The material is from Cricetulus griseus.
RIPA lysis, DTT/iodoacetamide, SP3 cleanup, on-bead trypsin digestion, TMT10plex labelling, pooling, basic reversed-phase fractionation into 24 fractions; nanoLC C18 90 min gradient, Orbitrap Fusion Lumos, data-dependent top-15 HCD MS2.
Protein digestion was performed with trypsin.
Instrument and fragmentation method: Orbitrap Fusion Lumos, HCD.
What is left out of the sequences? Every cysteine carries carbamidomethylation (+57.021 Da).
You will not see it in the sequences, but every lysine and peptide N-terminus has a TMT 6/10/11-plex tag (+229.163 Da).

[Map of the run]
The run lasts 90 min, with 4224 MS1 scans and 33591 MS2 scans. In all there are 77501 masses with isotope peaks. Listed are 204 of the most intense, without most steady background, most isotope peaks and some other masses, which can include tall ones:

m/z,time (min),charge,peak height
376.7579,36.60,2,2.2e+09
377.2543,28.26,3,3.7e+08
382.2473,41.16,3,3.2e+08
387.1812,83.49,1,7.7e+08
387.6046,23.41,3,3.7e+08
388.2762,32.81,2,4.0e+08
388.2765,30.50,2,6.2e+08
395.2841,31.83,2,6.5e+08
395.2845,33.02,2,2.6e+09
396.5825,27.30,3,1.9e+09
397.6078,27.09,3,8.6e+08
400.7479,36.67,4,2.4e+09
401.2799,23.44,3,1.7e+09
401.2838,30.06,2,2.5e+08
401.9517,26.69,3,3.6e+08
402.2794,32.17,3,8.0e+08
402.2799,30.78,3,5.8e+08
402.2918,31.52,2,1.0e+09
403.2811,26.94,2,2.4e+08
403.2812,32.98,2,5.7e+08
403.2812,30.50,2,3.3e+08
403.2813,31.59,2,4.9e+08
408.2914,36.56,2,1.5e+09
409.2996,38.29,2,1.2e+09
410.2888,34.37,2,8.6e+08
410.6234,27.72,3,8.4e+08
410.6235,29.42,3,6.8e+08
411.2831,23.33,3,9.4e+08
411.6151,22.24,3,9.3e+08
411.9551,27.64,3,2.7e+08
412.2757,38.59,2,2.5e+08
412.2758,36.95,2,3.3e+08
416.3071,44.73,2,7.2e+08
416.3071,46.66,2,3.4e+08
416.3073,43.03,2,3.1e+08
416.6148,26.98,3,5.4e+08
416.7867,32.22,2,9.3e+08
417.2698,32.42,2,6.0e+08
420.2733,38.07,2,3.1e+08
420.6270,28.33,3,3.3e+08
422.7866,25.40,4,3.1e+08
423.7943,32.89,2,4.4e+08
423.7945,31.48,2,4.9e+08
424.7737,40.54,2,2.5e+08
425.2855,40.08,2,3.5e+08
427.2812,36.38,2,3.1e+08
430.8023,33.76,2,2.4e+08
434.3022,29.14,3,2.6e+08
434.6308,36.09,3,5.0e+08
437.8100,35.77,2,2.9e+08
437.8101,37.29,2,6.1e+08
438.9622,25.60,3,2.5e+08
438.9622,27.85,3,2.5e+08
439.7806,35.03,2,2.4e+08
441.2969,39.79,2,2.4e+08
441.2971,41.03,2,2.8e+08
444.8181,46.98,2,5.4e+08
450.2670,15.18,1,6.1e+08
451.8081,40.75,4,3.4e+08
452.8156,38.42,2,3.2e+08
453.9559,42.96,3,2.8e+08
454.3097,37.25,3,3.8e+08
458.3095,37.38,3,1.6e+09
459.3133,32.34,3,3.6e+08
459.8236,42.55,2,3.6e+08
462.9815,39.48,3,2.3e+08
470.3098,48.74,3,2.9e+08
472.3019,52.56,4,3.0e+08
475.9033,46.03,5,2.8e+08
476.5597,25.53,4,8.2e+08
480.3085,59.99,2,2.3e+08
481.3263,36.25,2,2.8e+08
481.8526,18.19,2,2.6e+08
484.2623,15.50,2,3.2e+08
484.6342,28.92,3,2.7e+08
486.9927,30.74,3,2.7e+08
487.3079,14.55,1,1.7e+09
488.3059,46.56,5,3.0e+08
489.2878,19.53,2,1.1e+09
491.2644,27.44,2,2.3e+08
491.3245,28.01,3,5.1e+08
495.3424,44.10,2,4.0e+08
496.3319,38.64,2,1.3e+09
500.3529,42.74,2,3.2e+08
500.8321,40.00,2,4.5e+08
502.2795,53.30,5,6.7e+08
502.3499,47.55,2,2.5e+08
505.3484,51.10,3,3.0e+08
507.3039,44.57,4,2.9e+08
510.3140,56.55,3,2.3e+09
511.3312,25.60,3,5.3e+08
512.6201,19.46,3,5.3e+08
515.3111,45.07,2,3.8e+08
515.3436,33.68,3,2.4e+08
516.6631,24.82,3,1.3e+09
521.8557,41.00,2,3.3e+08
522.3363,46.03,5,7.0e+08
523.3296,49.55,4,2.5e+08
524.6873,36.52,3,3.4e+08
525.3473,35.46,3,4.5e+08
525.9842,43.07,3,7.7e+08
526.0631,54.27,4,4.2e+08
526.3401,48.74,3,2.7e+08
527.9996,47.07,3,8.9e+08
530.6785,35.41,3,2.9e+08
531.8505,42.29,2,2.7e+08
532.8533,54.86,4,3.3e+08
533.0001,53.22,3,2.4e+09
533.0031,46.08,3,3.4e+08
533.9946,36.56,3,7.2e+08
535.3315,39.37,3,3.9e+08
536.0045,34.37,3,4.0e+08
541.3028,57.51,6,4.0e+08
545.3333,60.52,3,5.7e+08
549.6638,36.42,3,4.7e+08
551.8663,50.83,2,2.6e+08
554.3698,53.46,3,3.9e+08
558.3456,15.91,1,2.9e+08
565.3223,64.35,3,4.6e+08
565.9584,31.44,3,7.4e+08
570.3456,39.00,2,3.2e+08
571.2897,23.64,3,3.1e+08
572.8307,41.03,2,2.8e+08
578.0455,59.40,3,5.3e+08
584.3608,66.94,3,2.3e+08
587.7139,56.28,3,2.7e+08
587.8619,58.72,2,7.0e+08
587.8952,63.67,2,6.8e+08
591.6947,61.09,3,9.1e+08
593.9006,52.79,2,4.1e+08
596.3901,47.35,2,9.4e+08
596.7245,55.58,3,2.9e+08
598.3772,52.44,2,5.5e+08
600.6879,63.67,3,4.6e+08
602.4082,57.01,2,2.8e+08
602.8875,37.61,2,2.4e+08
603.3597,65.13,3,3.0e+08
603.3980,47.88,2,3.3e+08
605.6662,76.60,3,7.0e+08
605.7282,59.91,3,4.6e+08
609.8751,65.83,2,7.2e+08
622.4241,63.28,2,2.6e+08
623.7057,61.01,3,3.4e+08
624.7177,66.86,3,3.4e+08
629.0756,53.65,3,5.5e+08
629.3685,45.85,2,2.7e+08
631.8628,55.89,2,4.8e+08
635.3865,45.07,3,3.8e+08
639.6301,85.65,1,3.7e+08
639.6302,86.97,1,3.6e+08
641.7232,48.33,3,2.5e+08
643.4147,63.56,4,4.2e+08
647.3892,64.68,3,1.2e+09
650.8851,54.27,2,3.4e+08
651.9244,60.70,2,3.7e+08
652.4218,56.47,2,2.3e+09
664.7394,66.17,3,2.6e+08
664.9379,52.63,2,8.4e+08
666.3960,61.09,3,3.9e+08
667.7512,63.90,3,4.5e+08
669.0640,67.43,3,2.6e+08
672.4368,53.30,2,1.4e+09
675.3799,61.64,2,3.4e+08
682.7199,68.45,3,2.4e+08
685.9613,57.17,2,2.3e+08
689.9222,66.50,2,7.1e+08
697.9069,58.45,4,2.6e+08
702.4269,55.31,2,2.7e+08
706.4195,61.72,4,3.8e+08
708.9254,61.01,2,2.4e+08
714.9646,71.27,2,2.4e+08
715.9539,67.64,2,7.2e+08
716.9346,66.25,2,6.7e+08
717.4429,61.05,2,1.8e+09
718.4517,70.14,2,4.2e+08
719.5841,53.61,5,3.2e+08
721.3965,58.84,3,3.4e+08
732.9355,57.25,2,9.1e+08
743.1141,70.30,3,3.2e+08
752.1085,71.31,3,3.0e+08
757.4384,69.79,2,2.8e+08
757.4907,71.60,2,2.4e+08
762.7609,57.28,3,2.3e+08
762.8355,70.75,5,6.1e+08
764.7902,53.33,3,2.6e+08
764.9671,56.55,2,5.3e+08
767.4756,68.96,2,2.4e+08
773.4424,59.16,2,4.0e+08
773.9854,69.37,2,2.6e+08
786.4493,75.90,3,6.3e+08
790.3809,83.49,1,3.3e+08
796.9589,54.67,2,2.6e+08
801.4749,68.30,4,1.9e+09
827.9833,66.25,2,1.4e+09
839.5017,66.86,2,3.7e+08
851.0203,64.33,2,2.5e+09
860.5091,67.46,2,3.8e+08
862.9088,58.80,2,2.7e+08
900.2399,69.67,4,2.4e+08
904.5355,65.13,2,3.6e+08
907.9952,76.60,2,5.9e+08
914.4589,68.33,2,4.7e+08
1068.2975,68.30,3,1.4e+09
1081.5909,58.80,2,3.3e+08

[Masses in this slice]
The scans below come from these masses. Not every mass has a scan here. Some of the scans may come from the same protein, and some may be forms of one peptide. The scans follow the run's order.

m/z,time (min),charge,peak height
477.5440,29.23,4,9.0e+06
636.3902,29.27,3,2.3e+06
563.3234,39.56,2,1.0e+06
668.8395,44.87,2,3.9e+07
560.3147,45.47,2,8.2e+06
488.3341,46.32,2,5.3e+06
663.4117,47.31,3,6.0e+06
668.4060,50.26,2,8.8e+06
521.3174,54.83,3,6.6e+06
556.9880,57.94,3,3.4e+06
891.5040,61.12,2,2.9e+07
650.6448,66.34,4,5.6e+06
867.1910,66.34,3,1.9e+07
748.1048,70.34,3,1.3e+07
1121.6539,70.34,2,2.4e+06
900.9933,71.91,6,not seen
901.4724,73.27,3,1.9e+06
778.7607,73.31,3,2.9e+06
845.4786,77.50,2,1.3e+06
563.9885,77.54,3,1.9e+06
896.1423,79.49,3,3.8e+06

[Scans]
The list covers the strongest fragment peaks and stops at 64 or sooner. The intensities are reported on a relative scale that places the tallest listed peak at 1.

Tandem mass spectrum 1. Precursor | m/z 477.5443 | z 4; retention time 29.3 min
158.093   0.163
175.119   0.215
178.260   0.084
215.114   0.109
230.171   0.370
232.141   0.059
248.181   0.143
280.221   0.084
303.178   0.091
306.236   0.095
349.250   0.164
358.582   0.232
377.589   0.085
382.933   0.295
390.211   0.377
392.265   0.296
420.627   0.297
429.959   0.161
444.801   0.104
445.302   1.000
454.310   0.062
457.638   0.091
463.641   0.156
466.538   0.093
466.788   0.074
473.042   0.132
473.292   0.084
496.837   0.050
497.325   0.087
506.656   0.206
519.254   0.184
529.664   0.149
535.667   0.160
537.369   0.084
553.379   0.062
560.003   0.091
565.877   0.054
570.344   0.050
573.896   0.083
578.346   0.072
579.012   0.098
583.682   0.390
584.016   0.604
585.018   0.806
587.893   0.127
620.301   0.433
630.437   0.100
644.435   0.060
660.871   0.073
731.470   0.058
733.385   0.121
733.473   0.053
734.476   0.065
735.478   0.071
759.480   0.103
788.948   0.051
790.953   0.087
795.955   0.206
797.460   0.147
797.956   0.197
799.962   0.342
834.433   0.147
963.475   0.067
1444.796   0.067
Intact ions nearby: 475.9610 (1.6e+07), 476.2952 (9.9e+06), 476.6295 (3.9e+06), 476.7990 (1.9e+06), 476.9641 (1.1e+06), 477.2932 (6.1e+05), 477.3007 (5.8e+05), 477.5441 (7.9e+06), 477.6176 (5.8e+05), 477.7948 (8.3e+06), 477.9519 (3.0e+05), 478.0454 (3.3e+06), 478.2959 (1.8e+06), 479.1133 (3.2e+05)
Proposed peptide: KKETITESAGR (prob. 0.99)
Protein: Calcium load-activated calcium channel (Tmco1, A0A8C2N2F2)
Peak assignments: 158.09 -> y1-17, 175.12 -> y1, 215.11 -> y2-17, 230.17 -> whole tag, 232.14 -> y2, 303.18 -> y3, 358.58 -> b3^3, 390.21 -> y4, 392.27 -> b4^3, 429.96 -> b5^3, 463.64 -> b6^3, 473.04 -> parent-18^4, 473.29 -> parent-17^4, 506.66 -> b7^3, 519.25 -> y5, 535.67 -> b8^3, 537.37 -> b3^2, 587.89 -> b4^2, 620.30 -> y6, 644.44 -> b5^2, 660.87 -> y10^2, 733.39 -> y7, 759.48 -> b7^2, 834.43 -> y8, 963.48 -> y9

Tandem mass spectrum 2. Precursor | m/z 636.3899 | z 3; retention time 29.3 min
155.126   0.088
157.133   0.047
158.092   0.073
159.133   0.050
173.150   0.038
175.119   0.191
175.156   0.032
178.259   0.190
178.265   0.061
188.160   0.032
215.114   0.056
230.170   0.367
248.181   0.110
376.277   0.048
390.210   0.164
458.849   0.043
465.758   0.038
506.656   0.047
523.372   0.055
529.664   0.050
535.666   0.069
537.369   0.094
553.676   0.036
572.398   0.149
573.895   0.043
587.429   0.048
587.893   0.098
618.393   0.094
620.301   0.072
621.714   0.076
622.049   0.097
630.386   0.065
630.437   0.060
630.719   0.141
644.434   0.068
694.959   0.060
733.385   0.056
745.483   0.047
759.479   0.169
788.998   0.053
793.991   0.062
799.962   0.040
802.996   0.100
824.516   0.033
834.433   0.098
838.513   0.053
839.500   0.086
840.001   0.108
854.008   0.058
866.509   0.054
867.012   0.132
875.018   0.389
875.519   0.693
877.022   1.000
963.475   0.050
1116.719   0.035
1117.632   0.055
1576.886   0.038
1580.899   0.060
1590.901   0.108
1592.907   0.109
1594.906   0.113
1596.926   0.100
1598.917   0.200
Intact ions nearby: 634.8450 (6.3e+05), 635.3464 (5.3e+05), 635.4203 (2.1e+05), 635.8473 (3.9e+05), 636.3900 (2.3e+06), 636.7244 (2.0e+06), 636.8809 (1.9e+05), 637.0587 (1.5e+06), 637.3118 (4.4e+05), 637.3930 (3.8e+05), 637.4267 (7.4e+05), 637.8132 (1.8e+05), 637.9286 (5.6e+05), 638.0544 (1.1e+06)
Same neutral mass as scan 1, at another charge and at about the same time. Recurring here: that scan's b5^2, b7^2, y1, y4, y6, y7, y8 and y9.
Proposed peptide: KKETITESAGR (prob. 0.99)
Protein: Calcium load-activated calcium channel (Tmco1, A0A8C2N2F2)
Peak assignments: 158.09 -> y1-17, 175.12 -> y1, 215.11 -> y2-17, 230.17 -> whole tag, 390.21 -> y4, 537.37 -> b3^2, 587.43 -> b1, 587.89 -> b4^2, 620.30 -> y6, 630.39 -> parent-18^3, 630.72 -> parent-17^3, 644.43 -> b5^2, 694.96 -> b6^2, 733.39 -> y7, 759.48 -> b7^2, 793.99 -> b8-18^2, 803.00 -> b8^2, 834.43 -> y8, 838.51 -> b9^2, 963.48 -> y9

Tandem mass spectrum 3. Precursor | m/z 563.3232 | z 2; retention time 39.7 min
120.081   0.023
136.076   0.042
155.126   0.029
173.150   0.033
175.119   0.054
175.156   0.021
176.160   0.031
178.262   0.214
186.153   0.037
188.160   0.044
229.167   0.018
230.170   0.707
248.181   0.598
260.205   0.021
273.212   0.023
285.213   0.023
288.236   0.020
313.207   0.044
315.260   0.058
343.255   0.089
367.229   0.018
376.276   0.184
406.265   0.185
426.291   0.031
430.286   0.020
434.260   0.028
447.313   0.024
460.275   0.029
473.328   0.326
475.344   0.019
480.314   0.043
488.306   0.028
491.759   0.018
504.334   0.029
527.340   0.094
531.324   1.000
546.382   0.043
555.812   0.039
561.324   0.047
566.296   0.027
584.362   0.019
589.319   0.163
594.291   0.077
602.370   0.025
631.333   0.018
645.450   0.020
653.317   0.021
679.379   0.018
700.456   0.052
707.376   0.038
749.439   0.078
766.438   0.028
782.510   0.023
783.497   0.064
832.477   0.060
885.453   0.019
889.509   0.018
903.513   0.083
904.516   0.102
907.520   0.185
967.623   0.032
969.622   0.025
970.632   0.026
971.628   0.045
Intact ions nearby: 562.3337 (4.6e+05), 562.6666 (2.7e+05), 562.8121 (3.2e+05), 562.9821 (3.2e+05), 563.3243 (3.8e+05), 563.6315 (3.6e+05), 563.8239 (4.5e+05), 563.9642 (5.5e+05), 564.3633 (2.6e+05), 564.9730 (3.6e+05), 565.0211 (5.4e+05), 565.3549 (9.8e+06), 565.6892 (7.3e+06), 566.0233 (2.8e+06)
Proposed peptide: LSMFSRR (prob. 0.25)
Protein: Testis-expressed protein 54-like (LOC118237694, A0A9J7JLH2), if the peptide is right
Peak assignments: 120.08 -> Imm-F, 175.12 -> y1, 230.17 -> whole tag, 313.21 -> y2-18, 315.26 -> a1, 343.26 -> b1, 430.29 -> b2, 561.32 -> b3

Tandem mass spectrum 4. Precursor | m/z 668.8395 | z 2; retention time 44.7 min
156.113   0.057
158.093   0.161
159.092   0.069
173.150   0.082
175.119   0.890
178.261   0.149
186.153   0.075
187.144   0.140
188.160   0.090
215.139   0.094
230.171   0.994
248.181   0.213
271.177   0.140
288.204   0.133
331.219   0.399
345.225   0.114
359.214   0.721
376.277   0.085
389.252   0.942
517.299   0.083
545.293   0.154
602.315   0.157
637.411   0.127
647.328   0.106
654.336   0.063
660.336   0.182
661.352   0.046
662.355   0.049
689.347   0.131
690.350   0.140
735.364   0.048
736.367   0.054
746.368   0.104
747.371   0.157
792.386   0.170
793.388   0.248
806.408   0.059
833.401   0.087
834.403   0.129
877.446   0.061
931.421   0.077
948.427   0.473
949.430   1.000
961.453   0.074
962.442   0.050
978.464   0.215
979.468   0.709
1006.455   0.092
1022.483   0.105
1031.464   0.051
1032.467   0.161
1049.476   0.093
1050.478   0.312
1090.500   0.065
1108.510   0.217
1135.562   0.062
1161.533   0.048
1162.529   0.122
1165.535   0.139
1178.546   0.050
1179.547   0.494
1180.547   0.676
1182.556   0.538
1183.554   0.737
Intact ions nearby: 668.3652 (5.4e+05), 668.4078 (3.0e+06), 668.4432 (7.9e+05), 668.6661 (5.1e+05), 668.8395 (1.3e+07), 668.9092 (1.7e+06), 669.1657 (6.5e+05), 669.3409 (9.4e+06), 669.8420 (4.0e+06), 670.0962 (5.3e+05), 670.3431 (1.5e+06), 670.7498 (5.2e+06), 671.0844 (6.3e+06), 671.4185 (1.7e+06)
Proposed peptide: EWGSGSDTLR (prob. 0.99)
Protein: Calcium-transporting ATPase (Atp2a2, A0A8C2LKN4)
Peak assignments: 158.09 -> y1-17, 159.09 -> Imm-W, 175.12 -> y1, 230.17 -> whole tag, 271.18 -> y2-17, 288.20 -> y2, 331.22 -> a1, 359.21 -> b1, 389.25 -> y3, 517.30 -> a2, 545.29 -> b2, 602.32 -> b3, 661.35 -> a4, 689.35 -> b4, 735.36 -> y7, 746.37 -> b5, 792.39 -> y8, 833.40 -> b6, 948.43 -> b7, 978.46 -> y9, 1031.46 -> b8-18, 1049.48 -> b8

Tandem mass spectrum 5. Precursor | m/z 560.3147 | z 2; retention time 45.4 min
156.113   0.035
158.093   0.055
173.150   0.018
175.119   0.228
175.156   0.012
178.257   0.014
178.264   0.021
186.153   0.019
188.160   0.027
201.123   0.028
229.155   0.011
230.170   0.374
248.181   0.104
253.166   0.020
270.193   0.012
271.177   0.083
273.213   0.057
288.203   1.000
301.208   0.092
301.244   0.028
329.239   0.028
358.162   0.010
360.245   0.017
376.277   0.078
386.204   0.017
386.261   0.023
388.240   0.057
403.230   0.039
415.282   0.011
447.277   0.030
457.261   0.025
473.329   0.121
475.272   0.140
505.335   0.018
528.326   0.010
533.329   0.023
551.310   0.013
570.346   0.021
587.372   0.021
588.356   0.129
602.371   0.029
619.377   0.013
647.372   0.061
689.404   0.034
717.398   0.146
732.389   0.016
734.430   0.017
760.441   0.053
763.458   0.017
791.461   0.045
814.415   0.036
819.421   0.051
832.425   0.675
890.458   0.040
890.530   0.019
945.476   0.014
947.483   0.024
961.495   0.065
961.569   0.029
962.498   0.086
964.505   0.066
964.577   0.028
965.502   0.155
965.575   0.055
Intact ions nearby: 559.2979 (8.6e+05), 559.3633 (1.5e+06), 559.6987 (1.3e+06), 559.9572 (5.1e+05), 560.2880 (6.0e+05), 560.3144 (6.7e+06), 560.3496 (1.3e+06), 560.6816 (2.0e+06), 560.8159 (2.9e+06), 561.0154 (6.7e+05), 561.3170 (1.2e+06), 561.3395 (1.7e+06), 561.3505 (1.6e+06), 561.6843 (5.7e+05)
Proposed peptide: ASSLEDLR (prob. 0.99)
Protein: 28S rRNA (cytosine-C(5))-methyltransferase (Nsun5, A0A8C2LKC7)
Peak assignments: 158.09 -> y1-17, 175.12 -> y1, 201.12 -> int. SL, 230.17 -> whole tag, 270.19 -> y2-18, 271.18 -> y2-17, 273.21 -> a1, 288.20 -> y2, 301.21 -> b1, 358.16 -> int. LED, 360.25 -> a2, 386.20 -> y3-17, 388.24 -> b2, 403.23 -> y3, 447.28 -> a3, 457.26 -> b3-18, 475.27 -> b3, 551.31 -> parent-18^2, 570.35 -> b4-18, 588.36 -> b4, 689.40 -> a5, 717.40 -> b5, 732.39 -> y6, 814.42 -> b6-18, 819.42 -> y7, 832.43 -> b6

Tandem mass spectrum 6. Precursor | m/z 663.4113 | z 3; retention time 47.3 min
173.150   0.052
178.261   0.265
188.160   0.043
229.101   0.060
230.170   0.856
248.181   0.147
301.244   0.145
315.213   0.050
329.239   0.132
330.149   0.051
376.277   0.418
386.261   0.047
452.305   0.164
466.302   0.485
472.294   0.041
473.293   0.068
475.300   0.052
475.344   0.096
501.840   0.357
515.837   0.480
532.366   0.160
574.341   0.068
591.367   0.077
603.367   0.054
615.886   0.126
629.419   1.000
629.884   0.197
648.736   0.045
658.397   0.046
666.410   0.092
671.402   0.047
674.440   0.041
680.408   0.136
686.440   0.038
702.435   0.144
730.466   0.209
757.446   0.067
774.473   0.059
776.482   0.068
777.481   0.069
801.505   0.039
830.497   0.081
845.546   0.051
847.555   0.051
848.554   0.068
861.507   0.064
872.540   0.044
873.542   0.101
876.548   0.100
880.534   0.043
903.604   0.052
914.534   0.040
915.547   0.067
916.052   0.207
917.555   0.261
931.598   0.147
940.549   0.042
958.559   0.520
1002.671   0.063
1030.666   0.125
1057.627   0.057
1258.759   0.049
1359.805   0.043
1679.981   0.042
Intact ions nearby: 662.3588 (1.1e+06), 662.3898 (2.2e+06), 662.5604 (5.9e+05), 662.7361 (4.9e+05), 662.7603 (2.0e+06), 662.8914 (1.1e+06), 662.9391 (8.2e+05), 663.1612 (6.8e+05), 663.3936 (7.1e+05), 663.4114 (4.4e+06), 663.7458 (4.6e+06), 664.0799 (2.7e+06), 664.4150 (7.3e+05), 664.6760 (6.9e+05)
Proposed peptide: VGSTKVPMTPGVK (prob. 0.99)
Protein: Calcium-transporting ATPase (Atp2a2, A0A8C2LKN4)
Peak assignments: 229.10 -> int. PM, 230.17 -> whole tag, 301.24 -> a1, 315.21 -> y4^2, 329.24 -> b1, 330.15 -> int. PMT, 376.28 -> y1, 386.26 -> b2, 466.30 -> b5^2, 473.29 -> b3, 475.34 -> y2, 515.84 -> b6^2, 532.37 -> y3, 574.34 -> b4, 603.37 -> int. GSTK, 629.42 -> y4, 629.88 -> b8^2, 671.40 -> b9-18^2, 680.41 -> b9^2, 730.47 -> y5, 757.45 -> b11^2, 830.50 -> y12^2, 861.51 -> y6, 903.60 -> a5, 931.60 -> b5, 940.55 -> y7-18, 958.56 -> y7, 1002.67 -> a6, 1030.67 -> b6, 1057.63 -> y8, 1258.76 -> b8, 1359.81 -> b9

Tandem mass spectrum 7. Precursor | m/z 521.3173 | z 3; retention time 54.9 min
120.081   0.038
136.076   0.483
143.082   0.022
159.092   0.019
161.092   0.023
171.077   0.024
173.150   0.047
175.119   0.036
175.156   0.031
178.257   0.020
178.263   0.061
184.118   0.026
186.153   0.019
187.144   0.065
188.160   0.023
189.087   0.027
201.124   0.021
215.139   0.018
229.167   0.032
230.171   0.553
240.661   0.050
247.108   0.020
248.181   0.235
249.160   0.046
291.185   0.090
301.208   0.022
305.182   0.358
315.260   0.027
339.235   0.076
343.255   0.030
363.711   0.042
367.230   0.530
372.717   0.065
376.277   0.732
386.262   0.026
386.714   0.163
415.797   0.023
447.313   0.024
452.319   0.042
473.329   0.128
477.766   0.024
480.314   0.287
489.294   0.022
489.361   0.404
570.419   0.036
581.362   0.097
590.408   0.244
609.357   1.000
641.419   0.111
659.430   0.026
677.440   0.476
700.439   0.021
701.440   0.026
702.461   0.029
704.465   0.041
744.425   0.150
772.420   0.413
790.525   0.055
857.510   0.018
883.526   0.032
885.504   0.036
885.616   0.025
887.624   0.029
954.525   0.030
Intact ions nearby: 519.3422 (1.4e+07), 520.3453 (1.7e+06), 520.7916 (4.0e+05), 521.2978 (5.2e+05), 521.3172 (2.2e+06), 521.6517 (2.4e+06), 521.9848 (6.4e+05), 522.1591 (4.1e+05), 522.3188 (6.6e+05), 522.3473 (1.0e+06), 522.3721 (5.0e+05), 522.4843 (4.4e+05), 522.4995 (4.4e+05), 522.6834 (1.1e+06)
Proposed peptide: HLEYLSTLK (prob. 0.99)
Protein: Amino acid transporter heavy chain SLC3A2 (A0A8C2QQ95)
Peak assignments: 136.08 -> Imm-Y, 161.09 -> int. ST-28, 171.08 -> int. ST-18, 184.12 -> b1^2, 187.14 -> int. TL-28, 189.09 -> int. ST, 201.12 -> int. LS, 215.14 -> int. TL, 230.17 -> whole tag, 240.66 -> b2^2, 305.18 -> b3^2, 339.24 -> a1, 367.23 -> b1, 376.28 -> y1, 386.71 -> b4^2, 452.32 -> a2, 477.77 -> b6-18^2, 480.31 -> b2, 489.36 -> y2, 581.36 -> a3, 590.41 -> y3, 609.36 -> b3, 659.43 -> y4-18, 677.44 -> y4, 744.43 -> a4, 772.42 -> b4, 790.53 -> y5, 857.51 -> a5, 885.50 -> b5, 954.53 -> b6-18

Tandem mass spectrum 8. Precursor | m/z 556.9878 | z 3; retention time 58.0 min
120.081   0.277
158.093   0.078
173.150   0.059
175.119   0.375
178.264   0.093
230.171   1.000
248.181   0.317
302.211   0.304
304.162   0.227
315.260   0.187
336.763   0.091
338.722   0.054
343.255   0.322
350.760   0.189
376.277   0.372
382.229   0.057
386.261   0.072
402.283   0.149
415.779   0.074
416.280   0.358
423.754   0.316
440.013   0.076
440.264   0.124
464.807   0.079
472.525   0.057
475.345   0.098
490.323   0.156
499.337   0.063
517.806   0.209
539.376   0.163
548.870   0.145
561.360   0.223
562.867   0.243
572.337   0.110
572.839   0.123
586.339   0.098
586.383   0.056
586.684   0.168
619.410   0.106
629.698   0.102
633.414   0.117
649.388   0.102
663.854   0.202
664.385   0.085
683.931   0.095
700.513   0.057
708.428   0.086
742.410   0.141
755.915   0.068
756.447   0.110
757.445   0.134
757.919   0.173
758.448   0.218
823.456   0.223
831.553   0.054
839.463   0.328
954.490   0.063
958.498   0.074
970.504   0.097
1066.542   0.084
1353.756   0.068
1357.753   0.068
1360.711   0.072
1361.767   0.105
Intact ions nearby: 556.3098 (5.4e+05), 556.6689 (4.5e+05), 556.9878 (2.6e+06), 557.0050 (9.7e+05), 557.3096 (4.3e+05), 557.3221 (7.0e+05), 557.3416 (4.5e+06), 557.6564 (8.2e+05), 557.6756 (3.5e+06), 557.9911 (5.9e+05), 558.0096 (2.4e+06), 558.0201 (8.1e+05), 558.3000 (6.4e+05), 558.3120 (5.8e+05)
Proposed peptide: IFAFDQDAKR (prob. 0.99)
Protein: 28S rRNA (cytosine-C(5))-methyltransferase (Nsun5, A0A8C2LKC7)
Peak assignments: 120.08 -> Imm-F, 158.09 -> y1-17, 175.12 -> y1, 230.17 -> whole tag, 302.21 -> y3^2, 315.26 -> a1, 343.26 -> b1, 423.75 -> y5^2, 490.32 -> b2, 561.36 -> b3, 586.38 -> y3-17, 663.85 -> y9^2, 708.43 -> b4, 823.46 -> b5, 1066.54 -> b7
Likely interfering peptide: LKMPPVLEER, 3+, precursor 557.34. Ions: 304.16 -> y2, 700.51 -> b2, 742.41 -> y6, 831.55 -> b3, 839.46 -> y7, 970.50 -> y8

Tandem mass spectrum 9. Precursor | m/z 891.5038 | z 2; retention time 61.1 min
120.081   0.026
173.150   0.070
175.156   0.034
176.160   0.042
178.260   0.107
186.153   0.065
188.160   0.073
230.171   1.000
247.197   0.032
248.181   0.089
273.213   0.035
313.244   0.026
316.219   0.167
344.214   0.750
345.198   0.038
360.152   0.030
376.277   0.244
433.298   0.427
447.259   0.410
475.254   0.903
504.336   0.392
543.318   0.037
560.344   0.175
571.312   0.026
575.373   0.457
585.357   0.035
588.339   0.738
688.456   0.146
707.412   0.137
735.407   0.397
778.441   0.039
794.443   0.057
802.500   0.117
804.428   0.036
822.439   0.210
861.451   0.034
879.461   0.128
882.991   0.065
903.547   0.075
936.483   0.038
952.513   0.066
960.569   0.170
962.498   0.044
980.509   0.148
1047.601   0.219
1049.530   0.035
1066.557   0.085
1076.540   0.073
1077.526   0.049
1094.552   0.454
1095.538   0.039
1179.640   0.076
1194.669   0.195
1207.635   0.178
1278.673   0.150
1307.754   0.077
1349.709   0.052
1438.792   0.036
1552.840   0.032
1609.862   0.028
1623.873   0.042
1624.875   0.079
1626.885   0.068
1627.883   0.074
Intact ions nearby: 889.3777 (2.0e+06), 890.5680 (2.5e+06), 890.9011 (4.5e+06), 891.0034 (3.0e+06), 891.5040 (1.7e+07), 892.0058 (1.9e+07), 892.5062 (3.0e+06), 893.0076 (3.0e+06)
Proposed peptide: NMLFSGTNIAAGK (prob. 0.99)
Protein: Calcium-transporting ATPase (Atp2a2, A0A8C2LKN4)
Peak assignments: 120.08 -> Imm-F, 230.17 -> whole tag, 316.22 -> a1, 344.21 -> b1, 360.15 -> int. SGTN, 376.28 -> y1, 433.30 -> y2, 447.26 -> a2, 475.25 -> b2, 504.34 -> y3, 560.34 -> a3, 571.31 -> b3-17, 575.37 -> y4, 588.34 -> b3, 688.46 -> y5, 707.41 -> a4, 735.41 -> b4, 794.44 -> a5, 802.50 -> y6, 804.43 -> b5-18, 822.44 -> b5, 861.45 -> b6-18, 879.46 -> b6, 882.99 -> parent-17^2, 903.55 -> y7, 952.51 -> a7, 960.57 -> y8, 962.50 -> b7-18, 980.51 -> b7, 1047.60 -> y9, 1066.56 -> a8, 1076.54 -> b8-18, 1077.53 -> b8-17, 1094.55 -> b8, 1179.64 -> a9, 1194.67 -> y10, 1207.64 -> b9, 1278.67 -> b10, 1307.75 -> y11, 1349.71 -> b11, 1438.79 -> y12

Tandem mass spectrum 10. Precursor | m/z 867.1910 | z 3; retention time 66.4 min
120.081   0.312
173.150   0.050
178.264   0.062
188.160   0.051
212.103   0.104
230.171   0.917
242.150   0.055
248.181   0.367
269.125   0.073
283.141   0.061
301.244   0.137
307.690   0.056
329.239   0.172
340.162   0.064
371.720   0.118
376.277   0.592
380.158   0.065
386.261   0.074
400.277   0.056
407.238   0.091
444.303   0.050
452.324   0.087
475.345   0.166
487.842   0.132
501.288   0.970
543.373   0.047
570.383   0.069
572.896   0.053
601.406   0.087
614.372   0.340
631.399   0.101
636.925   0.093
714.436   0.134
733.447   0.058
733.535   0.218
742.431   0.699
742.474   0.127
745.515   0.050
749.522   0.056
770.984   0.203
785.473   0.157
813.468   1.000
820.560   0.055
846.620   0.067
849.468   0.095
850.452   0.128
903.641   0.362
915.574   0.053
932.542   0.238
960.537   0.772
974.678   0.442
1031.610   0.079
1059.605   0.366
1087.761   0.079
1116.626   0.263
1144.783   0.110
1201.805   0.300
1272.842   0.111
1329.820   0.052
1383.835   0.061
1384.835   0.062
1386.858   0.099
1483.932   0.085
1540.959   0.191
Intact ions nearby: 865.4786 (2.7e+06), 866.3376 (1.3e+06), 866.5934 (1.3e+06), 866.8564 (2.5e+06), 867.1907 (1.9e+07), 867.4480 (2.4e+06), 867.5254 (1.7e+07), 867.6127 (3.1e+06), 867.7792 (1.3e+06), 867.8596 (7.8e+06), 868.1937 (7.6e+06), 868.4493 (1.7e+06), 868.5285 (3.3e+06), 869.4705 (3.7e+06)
Proposed peptide: VGDLQAFVGPNAGGIAGLKK (prob. 0.99)
Protein: Amino acid transporter heavy chain SLC3A2 (A0A8C2QQ95)
Peak assignments: 120.08 -> Imm-F, 212.10 -> int. PN, 230.17 -> whole tag, 242.15 -> int. LQ, 269.13 -> int. GPN, 283.14 -> int. PNA, 301.24 -> a1, 329.24 -> b1, 340.16 -> int. GPNA, 376.28 -> y1, 386.26 -> b2, 452.32 -> y4^2, 487.84 -> y5^2, 501.29 -> b3, 572.90 -> y7^2, 601.41 -> y8^2, 614.37 -> b4, 636.93 -> y9^2, 714.44 -> a5, 733.54 -> y2, 742.43 -> b5, 742.47 -> y11^2, 770.98 -> y12^2, 785.47 -> a6, 813.47 -> b6, 846.62 -> y3, 903.64 -> y4, 932.54 -> a7, 960.54 -> b7, 974.68 -> y5, 1031.61 -> a8, 1059.61 -> b8, 1087.76 -> y6, 1116.63 -> b9, 1144.78 -> y7, 1201.81 -> y8, 1272.84 -> y9, 1483.93 -> y11, 1540.96 -> y12

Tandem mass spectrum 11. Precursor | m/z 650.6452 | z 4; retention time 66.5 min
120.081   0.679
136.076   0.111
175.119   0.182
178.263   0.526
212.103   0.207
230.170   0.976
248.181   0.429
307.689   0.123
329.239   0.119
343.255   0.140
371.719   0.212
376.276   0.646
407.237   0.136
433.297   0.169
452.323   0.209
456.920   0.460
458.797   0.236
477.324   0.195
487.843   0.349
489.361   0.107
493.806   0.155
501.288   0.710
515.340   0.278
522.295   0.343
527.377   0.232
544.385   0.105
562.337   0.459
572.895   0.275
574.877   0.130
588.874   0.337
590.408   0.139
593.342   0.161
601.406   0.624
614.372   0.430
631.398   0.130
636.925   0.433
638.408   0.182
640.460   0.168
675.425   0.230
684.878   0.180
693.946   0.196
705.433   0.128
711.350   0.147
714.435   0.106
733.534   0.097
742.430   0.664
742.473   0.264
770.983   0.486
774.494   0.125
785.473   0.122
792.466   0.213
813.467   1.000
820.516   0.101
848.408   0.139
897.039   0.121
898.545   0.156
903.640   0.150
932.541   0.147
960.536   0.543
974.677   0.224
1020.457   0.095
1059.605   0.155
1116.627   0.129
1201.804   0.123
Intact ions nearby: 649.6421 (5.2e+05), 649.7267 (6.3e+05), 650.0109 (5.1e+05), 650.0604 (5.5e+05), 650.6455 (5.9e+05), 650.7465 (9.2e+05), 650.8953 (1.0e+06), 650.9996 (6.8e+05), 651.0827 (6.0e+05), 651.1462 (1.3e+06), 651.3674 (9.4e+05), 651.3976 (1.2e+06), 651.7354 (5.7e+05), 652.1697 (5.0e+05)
Same neutral mass as scan 10, at another charge and at about the same time. The peaks in common include that scan's y5, y5^2, y7^2, y8, y8^2, y9^2, y11^2 and y12^2.
Proposed peptide: VGDLQAFVGPNAGGIAGLKK (prob. 0.99)
Protein: Amino acid transporter heavy chain SLC3A2 (A0A8C2QQ95)
Peak assignments: 120.08 -> Imm-F, 212.10 -> int. PN, 230.17 -> whole tag, 329.24 -> b1, 376.28 -> y1, 452.32 -> y4^2, 487.84 -> y5^2, 501.29 -> b3, 544.39 -> y6^2, 572.90 -> y7^2, 601.41 -> y8^2, 614.37 -> b4, 636.93 -> y9^2, 693.95 -> y10^2, 714.44 -> a5, 733.53 -> y2, 742.43 -> b5, 742.47 -> y11^2, 770.98 -> y12^2, 785.47 -> a6, 813.47 -> b6, 820.52 -> y13^2, 903.64 -> y4, 932.54 -> a7, 960.54 -> b7, 974.68 -> y5, 1059.61 -> b8, 1116.63 -> b9, 1201.80 -> y8

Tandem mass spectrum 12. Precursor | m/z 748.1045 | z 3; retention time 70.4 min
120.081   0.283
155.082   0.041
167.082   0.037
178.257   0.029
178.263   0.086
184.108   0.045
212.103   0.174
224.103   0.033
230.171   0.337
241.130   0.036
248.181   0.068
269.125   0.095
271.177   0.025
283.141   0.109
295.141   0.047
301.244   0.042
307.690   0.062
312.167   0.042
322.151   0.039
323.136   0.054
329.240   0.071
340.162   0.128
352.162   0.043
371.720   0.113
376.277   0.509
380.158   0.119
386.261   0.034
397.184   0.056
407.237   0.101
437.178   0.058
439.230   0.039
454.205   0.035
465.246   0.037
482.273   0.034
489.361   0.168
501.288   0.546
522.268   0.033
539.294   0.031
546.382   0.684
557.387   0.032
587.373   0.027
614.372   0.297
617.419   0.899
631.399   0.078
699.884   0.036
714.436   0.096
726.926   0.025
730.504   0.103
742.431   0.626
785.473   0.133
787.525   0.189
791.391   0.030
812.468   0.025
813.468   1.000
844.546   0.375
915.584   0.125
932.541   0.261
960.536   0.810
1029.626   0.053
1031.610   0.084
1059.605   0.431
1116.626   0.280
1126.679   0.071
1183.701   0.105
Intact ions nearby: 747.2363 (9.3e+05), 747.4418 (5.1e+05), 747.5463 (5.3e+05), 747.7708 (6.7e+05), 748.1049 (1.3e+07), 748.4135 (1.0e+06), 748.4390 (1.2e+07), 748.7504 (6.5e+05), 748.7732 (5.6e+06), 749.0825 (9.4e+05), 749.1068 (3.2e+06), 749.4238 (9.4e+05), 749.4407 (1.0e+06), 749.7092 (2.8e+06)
Relative to scan 10, this peptide measures about 357.26 Da lighter. Recurring here: scan 10's b3, b4, b5, b6, b7, b8, b9 and y1. Moved by the same mass: scan 10's y3 to 489.36 (y2 here), y4 to 546.38 (y3 here), y5 to 617.42 (y4 here), y6 to 730.50 (y5 here), y7 to 787.53 (y6 here).
Proposed peptide: VGDLQAFVGPNAGGIAGLK (prob. 0.99)
Protein: Amino acid transporter heavy chain SLC3A2 (A0A8C2QQ95)
Peak assignments: 120.08 -> Imm-F, 155.08 -> int. GP, 184.11 -> int. PN-28, 212.10 -> int. PN, 230.17 -> whole tag, 269.13 -> int. GPN, 283.14 -> int. PNA, 301.24 -> a1, 329.24 -> b1, 340.16 -> int. GPNA, 376.28 -> y1, 386.26 -> b2, 397.18 -> int. PNAGG, 489.36 -> y2, 501.29 -> b3, 546.38 -> y3, 614.37 -> b4, 617.42 -> y4, 714.44 -> a5, 730.50 -> y5, 742.43 -> b5, 785.47 -> a6, 787.53 -> y6, 813.47 -> b6, 844.55 -> y7, 915.58 -> y8, 932.54 -> a7, 960.54 -> b7, 1029.63 -> y9, 1031.61 -> a8, 1059.61 -> b8, 1116.63 -> b9, 1126.68 -> y10, 1183.70 -> y11

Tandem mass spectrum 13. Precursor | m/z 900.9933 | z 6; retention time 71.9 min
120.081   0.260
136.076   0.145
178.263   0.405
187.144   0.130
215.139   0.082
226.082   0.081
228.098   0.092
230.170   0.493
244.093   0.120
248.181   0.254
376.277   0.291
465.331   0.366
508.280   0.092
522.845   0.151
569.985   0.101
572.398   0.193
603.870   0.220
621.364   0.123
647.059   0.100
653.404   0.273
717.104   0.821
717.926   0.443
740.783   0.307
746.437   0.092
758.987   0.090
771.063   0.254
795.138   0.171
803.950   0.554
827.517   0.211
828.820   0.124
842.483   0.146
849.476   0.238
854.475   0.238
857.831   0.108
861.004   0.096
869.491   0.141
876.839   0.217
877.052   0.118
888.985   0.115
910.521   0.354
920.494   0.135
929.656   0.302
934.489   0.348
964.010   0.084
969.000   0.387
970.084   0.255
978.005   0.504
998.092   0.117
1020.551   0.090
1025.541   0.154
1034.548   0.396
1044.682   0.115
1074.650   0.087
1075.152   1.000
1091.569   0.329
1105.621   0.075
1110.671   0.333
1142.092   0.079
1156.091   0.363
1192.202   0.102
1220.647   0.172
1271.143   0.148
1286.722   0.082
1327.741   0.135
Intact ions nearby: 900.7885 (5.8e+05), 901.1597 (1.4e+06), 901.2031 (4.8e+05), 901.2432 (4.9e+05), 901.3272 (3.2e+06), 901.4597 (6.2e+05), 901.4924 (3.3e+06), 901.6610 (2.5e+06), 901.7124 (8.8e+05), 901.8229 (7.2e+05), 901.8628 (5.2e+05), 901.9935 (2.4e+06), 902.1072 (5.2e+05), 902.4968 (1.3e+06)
Proposed peptide: MFILDKVEGDTCSLNEFTITGSTYAPIGEVHKDDKPVK (prob. 0.99)
Protein: Calcium-transporting ATPase (Atp2a2, A0A8C2LKN4)
Peak assignments: 120.08 -> Imm-F, 136.08 -> Imm-Y, 187.14 -> int. TI-28, 215.14 -> int. TI, 226.08 -> int. NE-18, 230.17 -> whole tag, 244.09 -> int. NE, 376.28 -> y1, 465.33 -> y4^2, 508.28 -> b2, 522.85 -> y5^2, 572.40 -> y3, 603.87 -> b6^2, 621.36 -> b3, 647.06 -> y11^3, 653.40 -> b7^2, 717.10 -> y13^3, 717.93 -> b8^2, 740.78 -> y14^3, 746.44 -> b9^2, 758.99 -> y7^2, 795.14 -> y15^3, 803.95 -> b10^2, 827.52 -> y8^2, 828.82 -> y16^3, 849.48 -> b5, 854.48 -> b11^2, 857.83 -> y17^3, 876.84 -> y18^3, 877.05 -> y9^2, 910.52 -> y19^3, 929.66 -> y4, 934.49 -> b12^2, 969.00 -> b13-18^2, 970.08 -> y11^2, 978.01 -> b13^2, 1025.54 -> b14-18^2, 1034.55 -> b14^2, 1044.68 -> y5, 1075.15 -> y13^2, 1091.57 -> b15^2, 1110.67 -> y14^2, 1156.09 -> b16^2, 1192.20 -> y15^2, 1271.14 -> b18-18^2

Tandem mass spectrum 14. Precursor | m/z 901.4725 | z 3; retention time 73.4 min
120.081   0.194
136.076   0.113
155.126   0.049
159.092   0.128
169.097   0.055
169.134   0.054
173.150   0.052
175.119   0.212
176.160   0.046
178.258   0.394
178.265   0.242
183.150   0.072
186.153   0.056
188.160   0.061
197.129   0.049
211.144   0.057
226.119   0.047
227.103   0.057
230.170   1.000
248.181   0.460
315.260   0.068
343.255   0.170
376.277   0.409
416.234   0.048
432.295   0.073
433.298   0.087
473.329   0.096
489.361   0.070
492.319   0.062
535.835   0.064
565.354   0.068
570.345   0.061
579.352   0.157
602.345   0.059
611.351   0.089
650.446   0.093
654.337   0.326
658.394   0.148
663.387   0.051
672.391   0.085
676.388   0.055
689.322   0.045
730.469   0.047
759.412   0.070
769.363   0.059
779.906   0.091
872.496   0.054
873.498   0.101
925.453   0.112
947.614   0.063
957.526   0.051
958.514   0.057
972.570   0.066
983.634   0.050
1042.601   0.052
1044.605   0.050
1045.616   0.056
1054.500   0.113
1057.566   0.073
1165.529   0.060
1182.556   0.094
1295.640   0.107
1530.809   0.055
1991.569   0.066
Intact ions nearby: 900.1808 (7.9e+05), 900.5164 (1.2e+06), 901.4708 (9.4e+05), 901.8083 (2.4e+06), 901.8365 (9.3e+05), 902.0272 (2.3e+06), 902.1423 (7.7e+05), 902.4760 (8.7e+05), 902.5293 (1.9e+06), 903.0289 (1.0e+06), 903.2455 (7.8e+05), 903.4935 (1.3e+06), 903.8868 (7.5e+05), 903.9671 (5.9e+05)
Proposed peptide: M[+15.9949]KEALSSWLQEGVDGFQFR (prob. 0.90)
Protein: Amino acid transporter heavy chain SLC3A2 (A0A8C2QQ95)
Peak assignments: 120.08 -> Imm-F, 159.09 -> Imm-W, 175.12 -> y1, 230.17 -> whole tag, 602.35 -> b7-18^2, 611.35 -> b7^2, 654.34 -> y5, 769.36 -> y6, 925.45 -> y8, 958.51 -> b13-18^2, 983.63 -> b5-64, 1054.50 -> y9, 1165.53 -> y10-17, 1182.56 -> y10, 1295.64 -> y11

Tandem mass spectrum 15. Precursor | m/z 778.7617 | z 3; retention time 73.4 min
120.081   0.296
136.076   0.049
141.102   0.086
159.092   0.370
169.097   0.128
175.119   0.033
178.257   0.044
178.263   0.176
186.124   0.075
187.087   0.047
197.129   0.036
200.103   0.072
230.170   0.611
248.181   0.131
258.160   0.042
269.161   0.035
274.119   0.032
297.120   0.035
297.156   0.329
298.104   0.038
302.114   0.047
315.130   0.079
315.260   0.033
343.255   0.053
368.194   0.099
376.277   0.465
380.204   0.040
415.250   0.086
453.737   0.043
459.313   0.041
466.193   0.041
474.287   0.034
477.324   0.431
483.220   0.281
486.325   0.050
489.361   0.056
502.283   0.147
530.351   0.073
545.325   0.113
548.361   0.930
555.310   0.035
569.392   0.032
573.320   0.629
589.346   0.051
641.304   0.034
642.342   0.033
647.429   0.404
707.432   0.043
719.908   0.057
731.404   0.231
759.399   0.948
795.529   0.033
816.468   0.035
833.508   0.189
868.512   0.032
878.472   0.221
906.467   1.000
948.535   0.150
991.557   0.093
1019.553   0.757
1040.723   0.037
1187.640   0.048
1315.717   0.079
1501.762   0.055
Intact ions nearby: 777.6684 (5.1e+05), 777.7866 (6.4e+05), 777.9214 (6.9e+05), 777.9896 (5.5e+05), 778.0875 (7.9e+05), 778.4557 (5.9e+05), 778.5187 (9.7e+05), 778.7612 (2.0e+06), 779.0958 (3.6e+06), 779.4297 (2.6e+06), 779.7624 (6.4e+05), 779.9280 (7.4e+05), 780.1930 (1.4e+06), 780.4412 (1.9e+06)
Proposed peptide: GQSAWFLPAQADWVATK (prob. 0.99)
Protein: Amino acid transporter heavy chain SLC3A2 (A0A8C2QQ95)
Peak assignments: 120.08 -> Imm-F, 141.10 -> int. PA-28, 159.09 -> Imm-W, 169.10 -> int. PA, 200.10 -> int. AQ, 230.17 -> whole tag, 274.12 -> int. DW-28, 297.16 -> int. PAQ, 302.11 -> int. DW, 315.13 -> int. QAD, 368.19 -> int. PAQA, 376.28 -> y1, 415.25 -> b2, 459.31 -> y2-18, 474.29 -> a3, 477.32 -> y2, 483.22 -> int. PAQAD, 502.28 -> b3, 530.35 -> y3-18, 545.33 -> a4, 548.36 -> y3, 555.31 -> b4-18, 573.32 -> b4, 647.43 -> y4, 731.40 -> a5, 759.40 -> b5, 833.51 -> y5, 878.47 -> a6, 906.47 -> b6, 948.54 -> y6, 991.56 -> a7, 1019.55 -> b7, 1187.64 -> b9, 1501.76 -> b12

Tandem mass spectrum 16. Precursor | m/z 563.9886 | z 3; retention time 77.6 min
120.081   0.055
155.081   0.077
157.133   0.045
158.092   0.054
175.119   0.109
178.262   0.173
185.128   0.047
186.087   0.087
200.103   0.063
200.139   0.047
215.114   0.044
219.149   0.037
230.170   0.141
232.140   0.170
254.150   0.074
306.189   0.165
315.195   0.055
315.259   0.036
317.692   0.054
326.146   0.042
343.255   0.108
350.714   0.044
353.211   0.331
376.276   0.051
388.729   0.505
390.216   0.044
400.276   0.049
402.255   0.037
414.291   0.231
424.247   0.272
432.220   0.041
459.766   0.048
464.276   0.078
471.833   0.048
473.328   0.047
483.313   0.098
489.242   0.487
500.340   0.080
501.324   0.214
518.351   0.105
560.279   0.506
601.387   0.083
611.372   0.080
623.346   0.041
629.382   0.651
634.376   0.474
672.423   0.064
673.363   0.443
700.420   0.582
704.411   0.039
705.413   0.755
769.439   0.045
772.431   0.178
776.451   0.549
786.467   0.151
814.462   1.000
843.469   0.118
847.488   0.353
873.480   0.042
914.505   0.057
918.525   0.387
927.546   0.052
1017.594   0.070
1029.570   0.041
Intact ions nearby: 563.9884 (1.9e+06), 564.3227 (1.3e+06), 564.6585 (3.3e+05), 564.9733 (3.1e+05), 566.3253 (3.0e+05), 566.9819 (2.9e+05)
Proposed peptide: GLYAAAAAVLAGAEGR (prob. 0.99)
Protein: 28S rRNA (cytosine-C(5))-methyltransferase (Nsun5, A0A8C2LKC7)
Peak assignments: 157.13 -> int. LA-28, 158.09 -> y1-17, 175.12 -> y1, 185.13 -> int. LA, 200.10 -> int. AGA, 215.11 -> y2-17, 230.17 -> whole tag, 232.14 -> y2, 400.28 -> b2, 432.22 -> y4, 489.24 -> y5, 560.28 -> y6, 634.38 -> b4, 673.36 -> y7, 705.41 -> b5, 772.43 -> y8, 776.45 -> b6, 843.47 -> y9, 847.49 -> b7, 914.51 -> y10, 918.53 -> b8, 1017.59 -> b9

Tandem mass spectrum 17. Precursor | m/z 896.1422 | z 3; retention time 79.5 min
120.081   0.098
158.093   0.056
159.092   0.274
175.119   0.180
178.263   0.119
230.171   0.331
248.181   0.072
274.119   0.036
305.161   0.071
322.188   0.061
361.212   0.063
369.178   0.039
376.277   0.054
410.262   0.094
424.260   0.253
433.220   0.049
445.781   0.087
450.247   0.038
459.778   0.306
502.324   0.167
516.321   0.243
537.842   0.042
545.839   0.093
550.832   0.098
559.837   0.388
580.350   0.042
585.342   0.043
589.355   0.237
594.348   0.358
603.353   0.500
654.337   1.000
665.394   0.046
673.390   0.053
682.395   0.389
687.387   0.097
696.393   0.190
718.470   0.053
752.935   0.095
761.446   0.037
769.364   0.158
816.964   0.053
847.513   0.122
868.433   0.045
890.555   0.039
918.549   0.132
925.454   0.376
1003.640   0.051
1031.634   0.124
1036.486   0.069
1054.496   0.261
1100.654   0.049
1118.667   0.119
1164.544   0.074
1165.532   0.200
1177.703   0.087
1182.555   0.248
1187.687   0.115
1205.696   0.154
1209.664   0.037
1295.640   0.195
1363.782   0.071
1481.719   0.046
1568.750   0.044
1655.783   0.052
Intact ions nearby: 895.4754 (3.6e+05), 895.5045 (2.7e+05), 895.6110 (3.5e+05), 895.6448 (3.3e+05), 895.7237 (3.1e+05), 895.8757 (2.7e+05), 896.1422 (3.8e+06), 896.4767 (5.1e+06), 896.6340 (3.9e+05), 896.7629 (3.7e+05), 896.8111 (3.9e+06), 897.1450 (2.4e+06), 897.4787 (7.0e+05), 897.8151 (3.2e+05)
Against scan 14, the neutral mass is about 15.99 Da lighter. Recurring here: scan 14's y1, y5, y6, y8, y9, y10 and y11. Shifted by that mass, divided by the ion's charge: scan 14's b7^2 to 603.35.
Proposed peptide: MKEALSSWLQEGVDGFQFR (prob. 0.99)
Protein: Amino acid transporter heavy chain SLC3A2 (A0A8C2QQ95)
Peak assignments: 120.08 -> Imm-F, 158.09 -> y1-17, 159.09 -> Imm-W, 175.12 -> y1, 230.17 -> whole tag, 274.12 -> int. SW, 305.16 -> y2-17, 322.19 -> y2, 361.21 -> b1, 424.26 -> b3^2, 433.22 -> y3-17, 450.25 -> y3, 459.78 -> b4^2, 516.32 -> b5^2, 550.83 -> b6-18^2, 559.84 -> b6^2, 594.35 -> b7-18^2, 603.35 -> b7^2, 654.34 -> y5, 687.39 -> b8-18^2, 696.39 -> b8^2, 718.47 -> b2, 752.94 -> b9^2, 769.36 -> y6, 816.96 -> b10^2, 847.51 -> b3, 868.43 -> y7, 890.56 -> a4, 918.55 -> b4, 925.45 -> y8, 1003.64 -> a5, 1031.63 -> b5, 1036.49 -> y9-18, 1054.50 -> y9, 1100.65 -> b6-18, 1118.67 -> b6, 1164.54 -> y10-18, 1165.53 -> y10-17, 1177.70 -> a7, 1182.56 -> y10, 1187.69 -> b7-18, 1205.70 -> b7, 1295.64 -> y11, 1481.72 -> y12, 1568.75 -> y13, 1655.78 -> y14

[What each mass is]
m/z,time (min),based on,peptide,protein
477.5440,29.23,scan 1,KKETITESAGR,Tmco1
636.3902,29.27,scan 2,KKETITESAGR,Tmco1
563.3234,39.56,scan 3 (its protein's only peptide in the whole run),LSMFSRR (only a guess),"Testis-expressed protein 54-like (A0A9J7JLH2), if the peptide is right (rests on one peptide)"
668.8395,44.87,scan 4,EWGSGSDTLR,Atp2a2
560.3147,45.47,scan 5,ASSLEDLR,Nsun5
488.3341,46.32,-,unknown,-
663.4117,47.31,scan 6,VGSTKVPMTPGVK,Atp2a2
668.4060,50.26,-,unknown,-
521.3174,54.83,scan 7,HLEYLSTLK,Amino acid transporter heavy chain SLC3A2 (A0A8C2QQ95)
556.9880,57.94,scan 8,IFAFDQDAKR,Nsun5
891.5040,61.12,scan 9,NMLFSGTNIAAGK,Atp2a2
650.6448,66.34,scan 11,VGDLQAFVGPNAGGIAGLKK,Amino acid transporter heavy chain SLC3A2 (A0A8C2QQ95)
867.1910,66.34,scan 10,VGDLQAFVGPNAGGIAGLKK,Amino acid transporter heavy chain SLC3A2 (A0A8C2QQ95)
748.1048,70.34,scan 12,VGDLQAFVGPNAGGIAGLK,Amino acid transporter heavy chain SLC3A2 (A0A8C2QQ95)
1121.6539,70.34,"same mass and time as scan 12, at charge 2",VGDLQAFVGPNAGGIAGLK,Amino acid transporter heavy chain SLC3A2 (A0A8C2QQ95)
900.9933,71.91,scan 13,MFILDKVEGDTCSLNEFTITGSTYAPIGEVHKDDKPVK,Atp2a2
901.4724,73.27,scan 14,M[+15.9949]KEALSSWLQEGVDGFQFR,Amino acid transporter heavy chain SLC3A2 (A0A8C2QQ95)
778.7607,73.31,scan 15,GQSAWFLPAQADWVATK,Amino acid transporter heavy chain SLC3A2 (A0A8C2QQ95)
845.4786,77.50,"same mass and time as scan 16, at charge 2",GLYAAAAAVLAGAEGR,Nsun5
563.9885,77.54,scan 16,GLYAAAAAVLAGAEGR,Nsun5
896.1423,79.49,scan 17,MKEALSSWLQEGVDGFQFR,Amino acid transporter heavy chain SLC3A2 (A0A8C2QQ95)

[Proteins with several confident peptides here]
- Scans 4, 6, 9 and 13: 4 peptides of Calcium-transporting ATPase (Atp2a2, A0A8C2LKN4). These scans cover residues 206-218, 366-403, 529-541 and 550-559 of its 1042 residues.
- Scans 5, 8 and 16: 3 peptides of 28S rRNA (cytosine-C(5))-methyltransferase (Nsun5, A0A8C2LKC7). These scans cover residues 2-17, 165-172 and 254-263 of its 465 residues.
- Scans 7, 10, 11, 12, 14, 15 and 17: 5 peptides of Amino acid transporter heavy chain SLC3A2 (A0A8C2QQ95). These scans cover residues 161-189 and 248-283 of its 572 residues.